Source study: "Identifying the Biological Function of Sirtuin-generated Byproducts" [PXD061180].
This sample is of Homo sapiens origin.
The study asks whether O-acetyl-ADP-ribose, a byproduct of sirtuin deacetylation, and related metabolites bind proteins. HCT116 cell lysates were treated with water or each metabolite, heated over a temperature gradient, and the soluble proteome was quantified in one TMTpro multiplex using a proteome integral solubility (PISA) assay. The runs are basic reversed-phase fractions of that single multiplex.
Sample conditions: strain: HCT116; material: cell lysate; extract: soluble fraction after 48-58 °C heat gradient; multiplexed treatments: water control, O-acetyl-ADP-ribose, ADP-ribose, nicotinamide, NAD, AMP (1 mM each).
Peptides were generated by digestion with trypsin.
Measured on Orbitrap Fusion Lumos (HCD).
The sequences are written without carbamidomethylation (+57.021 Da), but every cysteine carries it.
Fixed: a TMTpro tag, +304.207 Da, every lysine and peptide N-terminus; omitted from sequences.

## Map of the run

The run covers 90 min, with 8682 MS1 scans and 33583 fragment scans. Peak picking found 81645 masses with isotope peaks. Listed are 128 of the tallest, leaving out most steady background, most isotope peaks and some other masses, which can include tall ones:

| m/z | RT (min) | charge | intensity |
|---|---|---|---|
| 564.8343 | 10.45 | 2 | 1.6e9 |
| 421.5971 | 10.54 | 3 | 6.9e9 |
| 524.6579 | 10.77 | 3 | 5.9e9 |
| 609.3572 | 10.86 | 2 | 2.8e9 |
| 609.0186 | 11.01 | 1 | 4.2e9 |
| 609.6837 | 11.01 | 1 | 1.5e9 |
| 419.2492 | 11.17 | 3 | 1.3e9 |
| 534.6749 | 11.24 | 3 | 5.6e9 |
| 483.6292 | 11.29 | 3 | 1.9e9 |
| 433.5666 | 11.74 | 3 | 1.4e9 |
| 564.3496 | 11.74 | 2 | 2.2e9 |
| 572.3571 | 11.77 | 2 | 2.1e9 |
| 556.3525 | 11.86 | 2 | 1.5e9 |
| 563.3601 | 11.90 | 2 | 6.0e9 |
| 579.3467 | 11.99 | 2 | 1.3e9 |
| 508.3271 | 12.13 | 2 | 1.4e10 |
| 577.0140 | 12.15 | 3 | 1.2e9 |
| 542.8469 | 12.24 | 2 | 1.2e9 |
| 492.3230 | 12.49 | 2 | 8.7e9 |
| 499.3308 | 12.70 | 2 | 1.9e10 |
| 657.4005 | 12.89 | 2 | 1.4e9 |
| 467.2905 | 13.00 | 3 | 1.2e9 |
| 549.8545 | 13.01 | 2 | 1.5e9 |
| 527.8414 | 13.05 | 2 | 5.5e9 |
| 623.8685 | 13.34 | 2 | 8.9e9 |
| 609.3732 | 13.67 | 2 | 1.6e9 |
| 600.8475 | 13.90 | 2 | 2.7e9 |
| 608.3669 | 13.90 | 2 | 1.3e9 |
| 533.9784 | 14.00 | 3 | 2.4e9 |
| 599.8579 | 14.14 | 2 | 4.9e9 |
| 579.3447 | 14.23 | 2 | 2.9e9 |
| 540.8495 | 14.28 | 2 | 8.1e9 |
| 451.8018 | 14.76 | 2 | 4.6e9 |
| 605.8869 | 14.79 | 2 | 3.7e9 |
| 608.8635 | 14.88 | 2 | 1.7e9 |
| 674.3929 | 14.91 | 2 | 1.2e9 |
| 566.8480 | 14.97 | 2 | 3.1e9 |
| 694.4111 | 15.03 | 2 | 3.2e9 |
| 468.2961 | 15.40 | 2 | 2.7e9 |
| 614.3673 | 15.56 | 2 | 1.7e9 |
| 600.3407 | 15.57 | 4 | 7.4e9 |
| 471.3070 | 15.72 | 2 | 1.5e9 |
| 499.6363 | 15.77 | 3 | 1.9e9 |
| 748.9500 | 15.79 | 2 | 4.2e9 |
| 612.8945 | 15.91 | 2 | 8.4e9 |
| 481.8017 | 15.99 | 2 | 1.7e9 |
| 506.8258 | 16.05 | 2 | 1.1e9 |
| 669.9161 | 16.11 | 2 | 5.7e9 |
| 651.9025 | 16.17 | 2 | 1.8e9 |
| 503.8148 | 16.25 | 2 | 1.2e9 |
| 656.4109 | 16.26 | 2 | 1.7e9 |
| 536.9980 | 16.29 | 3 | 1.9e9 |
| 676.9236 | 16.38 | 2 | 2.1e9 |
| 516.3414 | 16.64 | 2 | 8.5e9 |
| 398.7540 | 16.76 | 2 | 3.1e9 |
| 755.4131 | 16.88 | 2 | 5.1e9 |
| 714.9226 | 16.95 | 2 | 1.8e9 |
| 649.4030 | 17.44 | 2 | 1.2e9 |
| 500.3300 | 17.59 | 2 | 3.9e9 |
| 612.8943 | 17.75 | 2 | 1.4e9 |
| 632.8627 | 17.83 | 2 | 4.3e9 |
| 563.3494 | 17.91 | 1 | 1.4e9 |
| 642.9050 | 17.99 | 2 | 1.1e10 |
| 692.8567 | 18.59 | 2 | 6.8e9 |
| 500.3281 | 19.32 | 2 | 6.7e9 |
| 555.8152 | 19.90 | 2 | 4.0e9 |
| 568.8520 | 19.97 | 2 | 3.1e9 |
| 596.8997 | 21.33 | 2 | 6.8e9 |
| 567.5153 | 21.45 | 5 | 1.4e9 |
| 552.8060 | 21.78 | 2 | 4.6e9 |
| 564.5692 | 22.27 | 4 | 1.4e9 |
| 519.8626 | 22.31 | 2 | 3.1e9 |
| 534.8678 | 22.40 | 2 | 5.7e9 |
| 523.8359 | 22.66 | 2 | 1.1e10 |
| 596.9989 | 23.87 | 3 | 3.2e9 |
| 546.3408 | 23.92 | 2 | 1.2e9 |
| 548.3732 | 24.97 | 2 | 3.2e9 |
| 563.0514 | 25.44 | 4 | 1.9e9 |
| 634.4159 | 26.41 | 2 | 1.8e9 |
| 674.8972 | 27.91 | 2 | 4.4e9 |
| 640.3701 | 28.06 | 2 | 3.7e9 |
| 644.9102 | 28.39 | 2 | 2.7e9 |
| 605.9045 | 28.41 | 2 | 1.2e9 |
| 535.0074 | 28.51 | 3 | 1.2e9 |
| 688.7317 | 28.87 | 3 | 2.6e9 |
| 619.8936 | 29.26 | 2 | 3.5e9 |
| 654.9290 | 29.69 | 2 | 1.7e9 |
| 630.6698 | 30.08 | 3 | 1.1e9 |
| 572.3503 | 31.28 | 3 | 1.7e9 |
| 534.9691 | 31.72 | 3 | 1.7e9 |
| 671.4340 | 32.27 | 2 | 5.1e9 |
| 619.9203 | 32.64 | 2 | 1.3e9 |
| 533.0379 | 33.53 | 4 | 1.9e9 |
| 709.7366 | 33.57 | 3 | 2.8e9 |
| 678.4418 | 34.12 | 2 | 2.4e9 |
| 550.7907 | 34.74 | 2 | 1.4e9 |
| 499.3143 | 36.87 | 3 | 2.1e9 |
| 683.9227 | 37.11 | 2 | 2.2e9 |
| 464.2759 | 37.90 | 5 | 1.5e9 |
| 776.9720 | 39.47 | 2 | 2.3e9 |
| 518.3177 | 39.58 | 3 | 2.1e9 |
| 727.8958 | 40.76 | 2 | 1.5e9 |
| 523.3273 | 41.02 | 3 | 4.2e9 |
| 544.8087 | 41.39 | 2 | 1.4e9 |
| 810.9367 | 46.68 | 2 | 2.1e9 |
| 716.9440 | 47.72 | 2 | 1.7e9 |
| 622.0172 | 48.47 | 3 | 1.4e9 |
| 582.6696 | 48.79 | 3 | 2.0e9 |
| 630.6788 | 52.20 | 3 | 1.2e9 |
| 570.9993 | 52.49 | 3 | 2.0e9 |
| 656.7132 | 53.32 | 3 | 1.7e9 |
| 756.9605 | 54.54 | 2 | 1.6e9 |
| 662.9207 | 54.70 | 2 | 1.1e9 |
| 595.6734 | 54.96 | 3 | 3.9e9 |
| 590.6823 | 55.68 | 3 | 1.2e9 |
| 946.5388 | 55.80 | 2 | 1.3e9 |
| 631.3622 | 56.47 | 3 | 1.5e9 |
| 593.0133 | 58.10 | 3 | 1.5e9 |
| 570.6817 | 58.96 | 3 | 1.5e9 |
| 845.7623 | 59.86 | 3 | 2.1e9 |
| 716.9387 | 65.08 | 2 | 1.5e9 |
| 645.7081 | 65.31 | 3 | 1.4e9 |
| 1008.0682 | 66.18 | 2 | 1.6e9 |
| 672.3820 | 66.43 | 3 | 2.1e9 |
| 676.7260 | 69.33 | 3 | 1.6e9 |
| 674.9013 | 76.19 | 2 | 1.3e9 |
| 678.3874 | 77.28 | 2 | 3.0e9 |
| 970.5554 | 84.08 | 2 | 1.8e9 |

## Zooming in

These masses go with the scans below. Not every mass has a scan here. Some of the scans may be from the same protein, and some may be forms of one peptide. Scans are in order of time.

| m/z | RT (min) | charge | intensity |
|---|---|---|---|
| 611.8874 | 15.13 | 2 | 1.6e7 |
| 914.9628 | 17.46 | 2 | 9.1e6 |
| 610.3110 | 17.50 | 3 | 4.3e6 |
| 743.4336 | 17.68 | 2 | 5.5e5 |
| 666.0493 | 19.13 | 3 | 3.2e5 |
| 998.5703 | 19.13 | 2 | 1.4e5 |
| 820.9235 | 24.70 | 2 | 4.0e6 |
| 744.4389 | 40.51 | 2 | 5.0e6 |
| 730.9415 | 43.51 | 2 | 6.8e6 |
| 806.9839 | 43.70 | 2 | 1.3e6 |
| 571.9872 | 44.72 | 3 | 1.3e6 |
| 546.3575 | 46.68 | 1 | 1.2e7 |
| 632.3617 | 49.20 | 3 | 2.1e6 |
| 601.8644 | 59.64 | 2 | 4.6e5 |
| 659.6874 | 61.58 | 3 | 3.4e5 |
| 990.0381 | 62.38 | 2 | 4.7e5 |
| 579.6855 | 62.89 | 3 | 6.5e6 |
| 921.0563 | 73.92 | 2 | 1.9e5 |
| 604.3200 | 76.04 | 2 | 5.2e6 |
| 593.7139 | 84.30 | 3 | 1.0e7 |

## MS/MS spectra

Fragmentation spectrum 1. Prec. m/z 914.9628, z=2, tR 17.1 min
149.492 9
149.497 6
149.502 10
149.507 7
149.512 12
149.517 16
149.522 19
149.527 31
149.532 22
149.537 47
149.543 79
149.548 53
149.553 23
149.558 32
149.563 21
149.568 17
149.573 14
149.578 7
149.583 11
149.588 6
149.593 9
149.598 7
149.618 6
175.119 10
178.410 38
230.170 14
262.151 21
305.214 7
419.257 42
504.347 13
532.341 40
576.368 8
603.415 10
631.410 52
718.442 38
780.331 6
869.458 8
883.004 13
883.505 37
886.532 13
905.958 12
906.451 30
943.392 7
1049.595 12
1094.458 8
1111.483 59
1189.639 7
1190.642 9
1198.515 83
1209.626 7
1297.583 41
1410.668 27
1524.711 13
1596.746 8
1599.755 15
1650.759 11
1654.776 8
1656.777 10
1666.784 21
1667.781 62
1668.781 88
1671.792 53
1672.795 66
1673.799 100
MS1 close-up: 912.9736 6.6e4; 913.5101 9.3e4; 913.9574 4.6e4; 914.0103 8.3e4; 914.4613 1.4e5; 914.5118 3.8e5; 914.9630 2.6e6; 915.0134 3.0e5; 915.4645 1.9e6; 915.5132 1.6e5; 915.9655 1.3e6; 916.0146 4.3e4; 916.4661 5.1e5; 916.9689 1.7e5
Peak annotations: 175.119 y1 +R, 262.151 y2 +S, 780.331 y6, 943.392 y7 +Y, 1111.483 y9 +PA, 1198.515 y10 +S, 1297.583 y11 +V, 1410.668 y12 +L, 419.257 b1 +N, 532.341 b2 +L, 631.410 b3 +V, 718.442 b4 +S, 886.532 b6 +PA, 1049.595 b7 +Y, 1209.626 b8 +C, 1094.458 y9-17, 504.347 a2, 603.415 a3, 905.958 parent-18(2+), 906.451 parent-17(2+), 305.214 cleaved tag
Match: NLVSPAYCTQESR
Confidence in the match: confident, 99%

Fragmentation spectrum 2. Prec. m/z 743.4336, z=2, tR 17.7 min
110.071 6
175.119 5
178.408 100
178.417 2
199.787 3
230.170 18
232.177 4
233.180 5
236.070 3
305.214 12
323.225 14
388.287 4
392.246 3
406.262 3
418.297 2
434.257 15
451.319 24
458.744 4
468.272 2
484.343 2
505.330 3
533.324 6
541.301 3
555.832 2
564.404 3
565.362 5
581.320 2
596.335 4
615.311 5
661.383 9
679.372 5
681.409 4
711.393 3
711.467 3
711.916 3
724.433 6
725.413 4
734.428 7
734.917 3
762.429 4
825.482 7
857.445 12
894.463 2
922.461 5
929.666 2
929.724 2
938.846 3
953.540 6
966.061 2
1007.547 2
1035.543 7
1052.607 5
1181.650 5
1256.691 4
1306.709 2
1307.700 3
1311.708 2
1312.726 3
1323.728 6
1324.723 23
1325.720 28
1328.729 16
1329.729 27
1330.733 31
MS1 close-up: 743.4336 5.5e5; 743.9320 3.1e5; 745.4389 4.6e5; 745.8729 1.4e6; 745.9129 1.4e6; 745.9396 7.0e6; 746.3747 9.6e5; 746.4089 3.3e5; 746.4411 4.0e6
Peak annotations: 451.319 y1 +K, 564.404 y2 +L, 724.433 y3 +C, 825.482 y4 +T, 953.540 y5 +Q, 1052.607 y6 +V, 434.257 b1 +E, 533.324 b2 +V, 661.383 b3 +Q, 762.429 b4 +T, 922.461 b5 +C, 1035.543 b6 +L, 468.272 y5-18(2+), 406.262 a1, 505.330 a2, 894.463 a5, 1007.547 a6, 734.428 parent-18(2+), 734.917 parent-17(2+), 305.214 cleaved tag
Match: EVQTCLK
Confidence in the match: confident, 99%

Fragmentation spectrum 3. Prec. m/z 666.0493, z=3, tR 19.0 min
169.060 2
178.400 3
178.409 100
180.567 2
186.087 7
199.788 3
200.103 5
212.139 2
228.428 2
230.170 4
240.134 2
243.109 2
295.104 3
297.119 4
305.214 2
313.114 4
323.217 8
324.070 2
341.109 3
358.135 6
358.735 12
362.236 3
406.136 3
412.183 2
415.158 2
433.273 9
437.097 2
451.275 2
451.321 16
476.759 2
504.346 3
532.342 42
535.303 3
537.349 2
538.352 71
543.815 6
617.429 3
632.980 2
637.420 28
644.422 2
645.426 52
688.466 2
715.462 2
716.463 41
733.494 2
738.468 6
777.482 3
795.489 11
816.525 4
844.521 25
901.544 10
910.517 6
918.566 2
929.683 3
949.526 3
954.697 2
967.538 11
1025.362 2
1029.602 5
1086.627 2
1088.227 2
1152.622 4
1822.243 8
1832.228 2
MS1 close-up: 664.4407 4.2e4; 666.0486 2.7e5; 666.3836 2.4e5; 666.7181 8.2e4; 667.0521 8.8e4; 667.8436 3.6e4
Peak annotations: 451.321 y1 +K, 538.352 y2 +S, 637.420 y3 +V, 738.468 y4 +T, 795.489 y5 +G, 910.517 y6 +D, 967.538 y7 +G, 1152.622 y9 +GQ, 362.236 b1 +G, 433.273 b2 +A, 532.342 b3 +V, 645.426 b4 +L, 716.463 b5 +A, 844.521 b6 +Q, 901.544 b7 +G, 1029.602 b8 +Q, 1086.627 b9 +G, 777.482 y5-18, 949.526 y7-18, 504.346 a3, 617.429 a4, 688.466 a5, 816.525 a6, 186.087 int(QG), 200.103 int(AQ), 243.109 int(GQG), 358.135 int(GQGD), 305.214 cleaved tag
Match: GAVLAQGQGDGTVSK
Confidence in the match: confident, 99%

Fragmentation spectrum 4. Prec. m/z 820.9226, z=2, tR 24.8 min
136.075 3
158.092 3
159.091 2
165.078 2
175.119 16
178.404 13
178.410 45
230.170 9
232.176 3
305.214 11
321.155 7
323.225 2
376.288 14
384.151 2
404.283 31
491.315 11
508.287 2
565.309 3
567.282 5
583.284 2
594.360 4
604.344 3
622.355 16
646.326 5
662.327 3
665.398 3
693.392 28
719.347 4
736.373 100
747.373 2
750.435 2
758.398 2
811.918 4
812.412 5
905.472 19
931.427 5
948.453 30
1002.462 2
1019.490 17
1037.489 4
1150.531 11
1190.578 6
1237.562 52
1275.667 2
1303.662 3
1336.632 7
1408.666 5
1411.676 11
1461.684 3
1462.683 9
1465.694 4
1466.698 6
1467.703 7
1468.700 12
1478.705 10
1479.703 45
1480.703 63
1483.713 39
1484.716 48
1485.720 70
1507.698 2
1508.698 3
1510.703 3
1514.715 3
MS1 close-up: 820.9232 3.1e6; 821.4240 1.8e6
Peak annotations: 175.119 y1 +R, 508.287 y4 +GLY, 565.309 y5 +G, 736.373 y7 +GN, 948.453 y9 +PD, 1019.490 y10 +A, 1150.531 y11 +M, 1237.562 y12 +S, 404.283 b1 +V, 491.315 b2 +S, 622.355 b3 +M, 693.392 b4 +A, 905.472 b6 +PD, 1190.578 b10, 1303.662 b11 +L, 158.092 y1-17, 321.155 y2-17, 662.327 y6-17, 719.347 y7-17, 931.427 y9-17, 1002.462 y10-17, 604.344 b3-18, 376.288 a1, 594.360 a3, 665.398 a4, 1275.667 a11, 811.918 parent-18(2+), 812.412 parent-17(2+), 384.151 int(PDGN), 136.075 Imm-Y, 305.214 cleaved tag
Match: VSMAPDGNGGLYR
Confidence in the match: confident, 99%

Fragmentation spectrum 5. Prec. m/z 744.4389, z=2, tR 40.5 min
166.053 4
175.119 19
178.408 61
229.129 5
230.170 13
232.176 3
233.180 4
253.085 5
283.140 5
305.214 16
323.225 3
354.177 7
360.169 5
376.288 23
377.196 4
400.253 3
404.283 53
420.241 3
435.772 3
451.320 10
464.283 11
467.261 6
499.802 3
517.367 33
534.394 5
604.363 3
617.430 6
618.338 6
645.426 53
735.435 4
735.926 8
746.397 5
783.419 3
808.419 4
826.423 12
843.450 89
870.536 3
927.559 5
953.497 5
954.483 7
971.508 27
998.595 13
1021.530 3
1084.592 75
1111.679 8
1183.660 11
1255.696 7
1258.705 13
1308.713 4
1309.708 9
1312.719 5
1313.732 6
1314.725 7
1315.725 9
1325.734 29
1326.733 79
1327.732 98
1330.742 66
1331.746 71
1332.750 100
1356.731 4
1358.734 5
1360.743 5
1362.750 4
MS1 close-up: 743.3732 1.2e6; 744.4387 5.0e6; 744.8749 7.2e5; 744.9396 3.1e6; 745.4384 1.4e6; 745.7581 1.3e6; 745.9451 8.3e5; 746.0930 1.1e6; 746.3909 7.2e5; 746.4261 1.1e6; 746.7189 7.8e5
Peak annotations: 175.119 y1 +R, 377.196 y3 +MA, 618.338 y6 +GAI, 746.397 y8 +GA, 843.450 y9 +P, 971.508 y10 +Q, 1084.592 y11 +L, 404.283 b1 +V, 517.367 b2 +L, 645.426 b3 +Q, 870.536 b6 +PGA, 927.559 b7 +G, 998.595 b8 +A, 1111.679 b9 +I, 229.129 y2-17, 360.169 y3-17, 826.423 y9-17, 954.483 y10-17, 376.288 a1, 617.430 a3, 735.435 parent-18(2+), 735.926 parent-17(2+), 283.140 int(QPG), 354.177 int(QPGA), 467.261 int(PGAGAI), 305.214 cleaved tag
Match: VLQPGAGAIMAR
Confidence in the match: confident, 99%

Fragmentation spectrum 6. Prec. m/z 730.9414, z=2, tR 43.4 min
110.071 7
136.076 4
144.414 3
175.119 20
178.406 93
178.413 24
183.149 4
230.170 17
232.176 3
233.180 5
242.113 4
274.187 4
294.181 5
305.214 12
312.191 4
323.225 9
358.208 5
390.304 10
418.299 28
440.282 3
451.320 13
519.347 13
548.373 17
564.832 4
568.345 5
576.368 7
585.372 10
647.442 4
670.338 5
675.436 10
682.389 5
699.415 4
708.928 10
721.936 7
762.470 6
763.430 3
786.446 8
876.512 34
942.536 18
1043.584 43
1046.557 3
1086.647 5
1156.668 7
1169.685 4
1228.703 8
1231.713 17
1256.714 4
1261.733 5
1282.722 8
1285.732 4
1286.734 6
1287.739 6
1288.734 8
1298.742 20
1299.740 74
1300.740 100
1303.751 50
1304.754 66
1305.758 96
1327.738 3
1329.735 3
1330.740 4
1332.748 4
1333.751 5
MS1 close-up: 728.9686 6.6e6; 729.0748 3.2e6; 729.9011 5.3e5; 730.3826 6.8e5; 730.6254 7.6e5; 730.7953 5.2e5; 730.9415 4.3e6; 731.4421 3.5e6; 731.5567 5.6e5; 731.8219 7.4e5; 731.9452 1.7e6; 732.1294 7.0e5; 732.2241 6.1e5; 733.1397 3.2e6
Peak annotations: 175.119 y1 +R, 274.187 y2 +V, 585.372 y5 +PIT, 699.415 y6 +N, 786.446 y7 +S, 942.536 y9 +GV, 1043.584 y10 +T, 418.299 b1 +L, 519.347 b2 +T, 576.368 b3 +G, 675.436 b4 +V, 762.470 b5 +S, 876.512 b6 +N, 1086.647 b8 +PI, 358.208 y3-17, 568.345 y5-17, 682.389 y6-17, 1169.685 b9-18, 390.304 a1, 548.373 a3, 647.442 a4, 721.936 parent-18(2+), 294.181 int(PIT-18), 312.191 int(PIT), 305.214 cleaved tag
Match: LTGVSNPITVR
Confidence in the match: confident, 99%

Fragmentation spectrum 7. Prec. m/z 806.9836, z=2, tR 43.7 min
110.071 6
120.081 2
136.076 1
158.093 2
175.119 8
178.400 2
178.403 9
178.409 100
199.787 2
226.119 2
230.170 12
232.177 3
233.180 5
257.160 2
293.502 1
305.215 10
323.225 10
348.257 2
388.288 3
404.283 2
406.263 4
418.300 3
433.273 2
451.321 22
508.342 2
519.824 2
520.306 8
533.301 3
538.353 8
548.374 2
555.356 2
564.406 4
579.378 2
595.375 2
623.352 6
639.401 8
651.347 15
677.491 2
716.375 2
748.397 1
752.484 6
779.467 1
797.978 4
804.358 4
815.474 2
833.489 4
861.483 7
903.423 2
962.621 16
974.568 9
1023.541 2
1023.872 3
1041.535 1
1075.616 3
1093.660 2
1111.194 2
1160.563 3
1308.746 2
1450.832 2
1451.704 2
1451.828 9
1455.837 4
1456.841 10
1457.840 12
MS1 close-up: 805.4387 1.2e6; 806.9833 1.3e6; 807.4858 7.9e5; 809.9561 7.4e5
Peak annotations: 451.321 y1 +K, 538.353 y2 +S, 639.401 y3 +T, 752.484 y4 +I, 962.621 y6 +PI, 1093.660 y7 +M, 406.263 b1 +T, 520.306 b2 +N, 651.347 b3 +M, 748.397 b4 +P, 861.483 b5 +I, 974.568 b6 +I, 1075.616 b7 +T, 623.352 a3, 833.489 a5, 797.978 parent-18(2+), 305.215 cleaved tag
Match: TNMPIITSK
Confidence in the match: confident, 99%

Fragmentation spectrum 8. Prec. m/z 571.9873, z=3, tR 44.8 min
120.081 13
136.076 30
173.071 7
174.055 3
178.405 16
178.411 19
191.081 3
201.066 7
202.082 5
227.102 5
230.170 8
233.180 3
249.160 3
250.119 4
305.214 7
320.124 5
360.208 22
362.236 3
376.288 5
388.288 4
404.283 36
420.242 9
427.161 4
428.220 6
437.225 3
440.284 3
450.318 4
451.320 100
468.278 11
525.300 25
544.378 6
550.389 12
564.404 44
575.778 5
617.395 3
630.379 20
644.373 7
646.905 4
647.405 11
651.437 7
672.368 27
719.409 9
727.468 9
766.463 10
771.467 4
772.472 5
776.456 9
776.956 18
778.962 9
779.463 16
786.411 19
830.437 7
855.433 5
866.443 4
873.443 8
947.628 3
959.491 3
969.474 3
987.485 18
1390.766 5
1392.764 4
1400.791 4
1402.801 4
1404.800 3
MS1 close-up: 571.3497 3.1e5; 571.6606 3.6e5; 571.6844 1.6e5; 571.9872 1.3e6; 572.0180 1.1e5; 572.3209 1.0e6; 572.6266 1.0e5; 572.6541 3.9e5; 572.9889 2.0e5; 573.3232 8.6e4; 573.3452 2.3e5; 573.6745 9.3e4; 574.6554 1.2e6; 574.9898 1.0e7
Peak annotations: 451.320 y1 +K, 564.404 y2 +L, 727.468 y3 +Y, 468.278 b1 +Y, 525.300 b2 +G, 672.368 b3 +F, 786.411 b4 +N, 873.443 b5 +S, 987.485 b6 +N, 855.433 b5-18, 969.474 b6-18, 440.284 a1, 644.373 a3, 959.491 a6, 202.082 int(NS), 120.081 Imm-F, 136.076 Imm-Y, 305.214 cleaved tag
Match: YGFNSNYLK
Confidence in the match: confident, 99%

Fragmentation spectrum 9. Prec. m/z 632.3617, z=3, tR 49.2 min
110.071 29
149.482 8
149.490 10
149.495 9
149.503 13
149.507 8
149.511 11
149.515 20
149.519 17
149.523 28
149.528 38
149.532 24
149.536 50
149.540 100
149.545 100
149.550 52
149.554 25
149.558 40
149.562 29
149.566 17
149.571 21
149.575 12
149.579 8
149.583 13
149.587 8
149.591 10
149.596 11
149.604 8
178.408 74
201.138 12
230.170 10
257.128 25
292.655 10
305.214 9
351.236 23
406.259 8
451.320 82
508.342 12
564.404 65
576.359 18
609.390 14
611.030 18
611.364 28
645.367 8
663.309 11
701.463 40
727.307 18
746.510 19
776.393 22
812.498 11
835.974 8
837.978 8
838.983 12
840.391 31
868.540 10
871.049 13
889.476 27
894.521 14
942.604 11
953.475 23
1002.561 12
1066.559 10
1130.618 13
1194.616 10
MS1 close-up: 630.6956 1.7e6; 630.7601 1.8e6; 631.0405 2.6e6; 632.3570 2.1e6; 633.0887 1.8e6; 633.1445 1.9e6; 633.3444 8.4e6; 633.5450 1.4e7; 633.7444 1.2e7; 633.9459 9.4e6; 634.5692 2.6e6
Peak annotations: 451.320 y1 +K, 564.404 y2 +L, 701.463 y3 +H, 351.236 y3(2+), 942.604 y5 +LQ, 727.307 b3 +M(ox)DC, 840.391 b4 +L, 953.475 b5 +L, 1066.559 b6 +L, 1194.616 b7 +Q, 812.498 y4-17, 663.309 b3-64, 776.393 b4-64, 889.476 b5-64, 1002.561 b6-64, 1130.618 b7-64, 611.030 parent-64(3+), 110.071 Imm-H, 305.214 cleaved tag, 611.364 parent-64(3+) iso1
Match: M(ox)DCLLLQHLK
Confidence in the match: confident, 99%

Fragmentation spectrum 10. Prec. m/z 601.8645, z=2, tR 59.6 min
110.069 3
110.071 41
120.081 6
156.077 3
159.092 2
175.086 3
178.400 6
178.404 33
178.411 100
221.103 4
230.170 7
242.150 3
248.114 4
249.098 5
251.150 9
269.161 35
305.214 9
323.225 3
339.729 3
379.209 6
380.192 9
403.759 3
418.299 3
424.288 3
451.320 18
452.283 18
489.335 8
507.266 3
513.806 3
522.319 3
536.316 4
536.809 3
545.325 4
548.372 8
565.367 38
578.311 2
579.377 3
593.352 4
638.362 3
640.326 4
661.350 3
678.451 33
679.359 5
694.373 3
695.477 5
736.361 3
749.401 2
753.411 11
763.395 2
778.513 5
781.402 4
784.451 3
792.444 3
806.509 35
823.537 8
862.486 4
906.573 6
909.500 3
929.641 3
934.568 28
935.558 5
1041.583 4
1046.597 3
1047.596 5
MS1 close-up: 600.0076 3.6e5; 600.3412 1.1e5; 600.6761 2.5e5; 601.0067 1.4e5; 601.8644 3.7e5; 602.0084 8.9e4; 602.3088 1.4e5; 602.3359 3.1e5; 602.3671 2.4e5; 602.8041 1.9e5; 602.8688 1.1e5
Peak annotations: 269.161 y2 +HL, 638.362 y5 +LQQ, 452.283 b1 +F, 565.367 b2 +L, 678.451 b3 +L, 806.509 b4 +Q, 934.568 b5 +Q, 536.316 b6(2+) +H, 251.150 y2-18, 379.209 y3-18, 380.192 y3-17, 507.266 y4-18, 424.288 a1, 778.513 a4, 906.573 a5, 593.352 parent-17(2+), 242.150 int(LQ), 110.071 Imm-H, 120.081 Imm-F, 305.214 cleaved tag
Match: FLLQQHL
Confidence in the match: confident, 99%

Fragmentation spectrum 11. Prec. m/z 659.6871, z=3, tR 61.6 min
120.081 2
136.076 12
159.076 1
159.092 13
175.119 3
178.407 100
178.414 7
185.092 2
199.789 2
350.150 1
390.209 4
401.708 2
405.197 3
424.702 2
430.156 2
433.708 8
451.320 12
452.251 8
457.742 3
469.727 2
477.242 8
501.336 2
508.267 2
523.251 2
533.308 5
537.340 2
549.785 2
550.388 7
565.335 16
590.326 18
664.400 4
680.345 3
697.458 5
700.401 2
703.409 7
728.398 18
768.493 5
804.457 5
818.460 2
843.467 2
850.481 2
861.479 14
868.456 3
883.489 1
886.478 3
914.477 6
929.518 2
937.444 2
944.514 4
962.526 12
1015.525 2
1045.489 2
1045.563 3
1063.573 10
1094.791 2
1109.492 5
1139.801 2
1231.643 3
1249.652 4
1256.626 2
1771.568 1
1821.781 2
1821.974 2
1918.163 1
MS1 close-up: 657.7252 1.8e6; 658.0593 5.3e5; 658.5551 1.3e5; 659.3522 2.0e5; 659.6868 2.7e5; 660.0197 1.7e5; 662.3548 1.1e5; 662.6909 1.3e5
Peak annotations: 175.119 y1 +R, 390.209 y3 +SQ, 477.242 y4 +S, 590.326 y5 +I, 703.409 y6 +I, 804.457 y7 +T, 861.479 y8 +G, 962.526 y9 +T, 1063.573 y10 +T, 1249.652 y11 +W, 452.251 b1 +M(ox), 565.335 b2 +L, 728.398 b3 +Y, 914.477 b4 +W, 1015.525 b5 +T, 843.467 y8-18, 944.514 y9-18, 1045.563 y10-18, 1231.643 y11-18, 501.336 b2-64, 664.400 b3-64, 850.481 b4-64, 1256.626 b8-18, 537.340 a2, 700.401 a3, 886.478 a4, 159.076 int(TG), 350.150 int(YW), 136.076 Imm-Y, 159.092 Imm-W
Match: M(ox)LYWTTGTIISSQR
Confidence in the match: confident, 99%

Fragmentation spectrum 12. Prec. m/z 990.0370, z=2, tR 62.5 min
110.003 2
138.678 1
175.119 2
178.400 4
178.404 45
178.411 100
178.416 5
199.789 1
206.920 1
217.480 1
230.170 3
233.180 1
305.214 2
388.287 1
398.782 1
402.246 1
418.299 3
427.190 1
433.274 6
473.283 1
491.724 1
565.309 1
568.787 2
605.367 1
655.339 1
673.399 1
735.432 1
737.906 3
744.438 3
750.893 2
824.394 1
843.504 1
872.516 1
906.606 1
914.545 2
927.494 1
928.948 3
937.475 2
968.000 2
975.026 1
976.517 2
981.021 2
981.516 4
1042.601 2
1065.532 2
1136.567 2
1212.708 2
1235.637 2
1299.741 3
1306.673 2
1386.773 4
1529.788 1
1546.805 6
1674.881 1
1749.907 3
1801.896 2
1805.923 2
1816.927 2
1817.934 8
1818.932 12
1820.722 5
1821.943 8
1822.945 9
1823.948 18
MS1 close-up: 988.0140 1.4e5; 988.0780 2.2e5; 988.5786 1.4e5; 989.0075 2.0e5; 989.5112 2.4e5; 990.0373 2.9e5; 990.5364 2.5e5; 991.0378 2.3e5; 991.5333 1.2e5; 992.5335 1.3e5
Peak annotations: 175.119 y1 +R, 402.246 y4 +GGI, 473.283 y5 +A, 673.399 y7 +SI, 744.438 y8 +A, 843.504 y9 +V, 914.545 y10 +A, 1042.601 y11 +Q, 1212.708 y13 +GL, 1299.741 y14 +S, 1386.773 y15 +S, 1546.805 y16 +C, 433.274 b1 +Q, 824.394 b5, 937.475 b6 +L, 1065.532 b7 +Q, 1136.567 b8 +A, 1235.637 b9 +V, 1306.673 b10 +A, 1529.788 y16-17, 565.309 a2, 981.516 parent-17(2+), 305.214 cleaved tag
Match: QCSSGLQAVASIAGGIR
Confidence in the match: confident, 99%

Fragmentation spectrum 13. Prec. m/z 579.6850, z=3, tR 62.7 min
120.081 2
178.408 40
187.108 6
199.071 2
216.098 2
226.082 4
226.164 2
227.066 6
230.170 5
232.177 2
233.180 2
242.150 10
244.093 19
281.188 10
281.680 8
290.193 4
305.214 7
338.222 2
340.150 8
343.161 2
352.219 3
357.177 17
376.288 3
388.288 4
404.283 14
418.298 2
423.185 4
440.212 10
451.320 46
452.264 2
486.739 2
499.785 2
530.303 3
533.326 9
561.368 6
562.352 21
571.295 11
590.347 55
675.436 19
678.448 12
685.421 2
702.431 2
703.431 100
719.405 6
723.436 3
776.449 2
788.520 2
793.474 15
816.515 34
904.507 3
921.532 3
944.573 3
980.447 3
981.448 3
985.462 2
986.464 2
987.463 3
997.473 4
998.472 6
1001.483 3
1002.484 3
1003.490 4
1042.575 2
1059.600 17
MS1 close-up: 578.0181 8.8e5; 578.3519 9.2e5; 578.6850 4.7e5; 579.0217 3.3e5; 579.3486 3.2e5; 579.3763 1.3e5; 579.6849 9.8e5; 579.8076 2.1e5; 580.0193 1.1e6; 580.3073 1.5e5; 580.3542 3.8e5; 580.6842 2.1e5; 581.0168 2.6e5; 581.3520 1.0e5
Peak annotations: 451.320 y1 +K, 226.164 y1(2+), 290.193 y2(2+) +Q, 678.448 y3 +V, 793.474 y4 +D, 921.532 y5 +Q, 404.283 b1 +V, 533.326 b2 +E, 590.347 b3 +G, 703.431 b4 +I, 816.515 b5 +L, 944.573 b6 +Q, 1059.600 b7 +D, 561.368 y2-18, 281.680 y2-17(2+), 776.449 y4-17, 904.507 y5-17, 452.264 y5-18(2+), 685.421 b4-18, 1042.575 b7-17, 376.288 a1, 562.352 a3, 675.436 a4, 788.520 a5, 216.098 int(QD-28), 242.150 int(LQ), 244.093 int(QD), 343.161 int(QDV), 357.177 int(LQD), 305.214 cleaved tag
Match: VEGILQDVQK
Confidence in the match: confident, 99%

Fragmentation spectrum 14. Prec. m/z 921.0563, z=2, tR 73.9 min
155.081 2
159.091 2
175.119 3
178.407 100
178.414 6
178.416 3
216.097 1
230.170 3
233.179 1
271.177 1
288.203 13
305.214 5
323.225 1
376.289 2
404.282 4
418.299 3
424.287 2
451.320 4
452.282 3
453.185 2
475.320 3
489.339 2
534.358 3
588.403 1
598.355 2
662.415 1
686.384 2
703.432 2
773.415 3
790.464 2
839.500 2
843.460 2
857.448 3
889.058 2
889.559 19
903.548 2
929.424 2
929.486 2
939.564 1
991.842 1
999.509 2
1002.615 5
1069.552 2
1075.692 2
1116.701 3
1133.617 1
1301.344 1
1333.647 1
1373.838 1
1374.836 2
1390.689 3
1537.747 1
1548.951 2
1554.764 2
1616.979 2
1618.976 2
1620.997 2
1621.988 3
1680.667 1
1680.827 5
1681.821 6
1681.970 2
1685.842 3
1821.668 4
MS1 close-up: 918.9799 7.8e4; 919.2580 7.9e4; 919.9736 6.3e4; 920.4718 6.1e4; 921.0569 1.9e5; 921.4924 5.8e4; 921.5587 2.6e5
Peak annotations: 451.320 y1 +K, 598.355 y2 +M(ox), 839.500 y4 +LQ, 404.282 b1 +V, 475.320 b2 +A, 588.403 b3 +L, 703.432 b4 +D, 790.464 b5 +S, 903.548 b6 +L, 1002.615 b7 +V, 534.358 y2-64, 662.415 y3-64, 1373.838 y10-64, 376.289 a1, 889.058 parent-64(2+), 305.214 cleaved tag, 1374.836 y10-64 iso1
Match: VALDSLVLQM(ox)K
Confidence in the match: fairly confident, 90%

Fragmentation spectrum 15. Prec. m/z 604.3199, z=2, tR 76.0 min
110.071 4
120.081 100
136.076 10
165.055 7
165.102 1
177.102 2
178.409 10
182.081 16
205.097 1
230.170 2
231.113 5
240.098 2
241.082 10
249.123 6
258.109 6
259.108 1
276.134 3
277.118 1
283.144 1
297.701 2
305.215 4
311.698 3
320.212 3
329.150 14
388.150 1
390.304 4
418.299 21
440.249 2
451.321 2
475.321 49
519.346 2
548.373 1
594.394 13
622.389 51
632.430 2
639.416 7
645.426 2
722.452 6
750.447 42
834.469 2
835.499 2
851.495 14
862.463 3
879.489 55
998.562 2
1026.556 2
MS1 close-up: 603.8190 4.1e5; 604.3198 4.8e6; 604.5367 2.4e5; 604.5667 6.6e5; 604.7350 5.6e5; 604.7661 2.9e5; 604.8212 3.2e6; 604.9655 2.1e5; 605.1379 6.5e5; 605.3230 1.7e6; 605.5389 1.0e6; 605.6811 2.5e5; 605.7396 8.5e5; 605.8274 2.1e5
Peak annotations: 182.081 y1 +Y, 329.150 y2 +F, 418.299 b1 +L, 475.321 b2 +G, 622.389 b3 +F, 750.447 b4 +Q, 879.489 b5 +E, 1026.556 b6 +F, 862.463 b5-17, 390.304 a1, 594.394 a3, 722.452 a4, 851.495 a5, 998.562 a6, 177.102 int(GF-28), 205.097 int(GF), 240.098 int(QE-18), 249.123 int(EF-28), 258.109 int(QE), 259.108 int(EF-18), 276.134 int(FQ), 277.118 int(EF), 120.081 Imm-F, 136.076 Imm-Y, 305.215 cleaved tag
Match: LGFQEFY
Confidence in the match: confident, 99%

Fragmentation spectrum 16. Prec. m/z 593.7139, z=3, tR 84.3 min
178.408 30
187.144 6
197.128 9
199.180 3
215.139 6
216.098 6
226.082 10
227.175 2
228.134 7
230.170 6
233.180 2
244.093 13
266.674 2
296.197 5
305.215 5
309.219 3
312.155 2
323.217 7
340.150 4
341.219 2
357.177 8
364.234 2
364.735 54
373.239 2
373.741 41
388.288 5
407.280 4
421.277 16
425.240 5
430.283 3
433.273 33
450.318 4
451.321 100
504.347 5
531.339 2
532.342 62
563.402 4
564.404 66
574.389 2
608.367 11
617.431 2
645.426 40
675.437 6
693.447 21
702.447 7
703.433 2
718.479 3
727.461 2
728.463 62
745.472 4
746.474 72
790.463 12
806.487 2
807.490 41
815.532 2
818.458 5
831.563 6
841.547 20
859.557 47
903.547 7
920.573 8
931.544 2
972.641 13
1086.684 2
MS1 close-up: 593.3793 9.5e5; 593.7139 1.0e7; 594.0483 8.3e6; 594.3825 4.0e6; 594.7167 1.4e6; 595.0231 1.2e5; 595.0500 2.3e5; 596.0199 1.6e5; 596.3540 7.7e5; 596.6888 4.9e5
Peak annotations: 451.321 y1 +K, 564.404 y2 +L, 693.447 y3 +E, 807.490 y4 +N, 920.573 y5 +L, 433.273 b1 +Q, 532.342 b2 +V, 645.426 b3 +I, 746.474 b4 +T, 859.557 b5 +L, 972.641 b6 +L, 1086.684 b7 +N, 675.437 y3-18, 790.463 y4-17, 903.547 y5-17, 728.463 b4-18, 841.547 b5-18, 504.347 a2, 617.431 a3, 718.479 a4, 831.563 a5, 187.144 int(IT-28), 197.128 int(IT-18), 199.180 int(LL-28), 215.139 int(IT), 216.098 int(NE-28), 226.082 int(NE-18), 227.175 int(LL), 228.134 int(LN), 244.093 int(NE), 341.219 int(LLN), 357.177 int(LNE), 305.215 cleaved tag
Match: QVITLLNELK
Confidence in the match: confident, 99%

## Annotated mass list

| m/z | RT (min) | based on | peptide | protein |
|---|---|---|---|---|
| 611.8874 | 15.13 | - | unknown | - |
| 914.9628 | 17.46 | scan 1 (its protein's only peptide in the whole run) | NLVSPAYCTQESR | TXLNG (rests on one peptide) |
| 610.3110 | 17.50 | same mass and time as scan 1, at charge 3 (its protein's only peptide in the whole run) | NLVSPAYCTQESR | TXLNG (rests on one peptide) |
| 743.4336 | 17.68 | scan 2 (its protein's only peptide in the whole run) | EVQTCLK | TIPIN (rests on one peptide) |
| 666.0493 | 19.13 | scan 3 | GAVLAQGQGDGTVSK | RFX5 |
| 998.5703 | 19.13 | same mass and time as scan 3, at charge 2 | GAVLAQGQGDGTVSK | RFX5 |
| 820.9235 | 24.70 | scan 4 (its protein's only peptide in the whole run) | VSMAPDGNGGLYR | UAP1 (rests on one peptide) |
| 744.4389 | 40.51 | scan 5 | VLQPGAGAIMAR | ACAA1 |
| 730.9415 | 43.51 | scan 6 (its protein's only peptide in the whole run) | LTGVSNPITVR | OLFM2 (rests on one peptide) |
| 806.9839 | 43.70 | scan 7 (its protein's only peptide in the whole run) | TNMPIITSK | TSEN2 (rests on one peptide) |
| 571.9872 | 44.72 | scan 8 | YGFNSNYLK | EPHX1 |
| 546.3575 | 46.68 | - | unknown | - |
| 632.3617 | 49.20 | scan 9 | M(ox)DCLLLQHLK | ACTR8 |
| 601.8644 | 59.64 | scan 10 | FLLQQHL | RFX5 |
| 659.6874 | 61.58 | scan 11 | M(ox)LYWTTGTIISSQR | EPHX1 |
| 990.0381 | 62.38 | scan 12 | QCSSGLQAVASIAGGIR | ACAA1 |
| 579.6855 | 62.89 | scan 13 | VEGILQDVQK | RFX5 |
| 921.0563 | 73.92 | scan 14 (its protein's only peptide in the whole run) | VALDSLVLQM(ox)K | DHX34 (rests on one peptide) |
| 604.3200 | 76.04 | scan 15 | LGFQEFY | EPHX1 |
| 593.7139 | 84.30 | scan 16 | QVITLLNELK | ACAA1 |

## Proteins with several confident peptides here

- Scans 3, 10 and 13: 3 peptides of DNA-binding protein RFX5 (RFX5, P48382). These scans cover residues 46-55, 229-235 and 527-541 of its 616 residues.
- Scans 5, 12 and 16: 3 peptides of 3-ketoacyl-CoA thiolase, peroxisomal (ACAA1, P09110). These scans cover residues 91-102, 122-138 and 386-395 of its 424 residues.
- Scans 8, 11 and 15: 3 peptides of Epoxide hydrolase 1 (EPHX1, P07099). These scans cover residues 83-91, 215-221 and 359-372 of its 455 residues.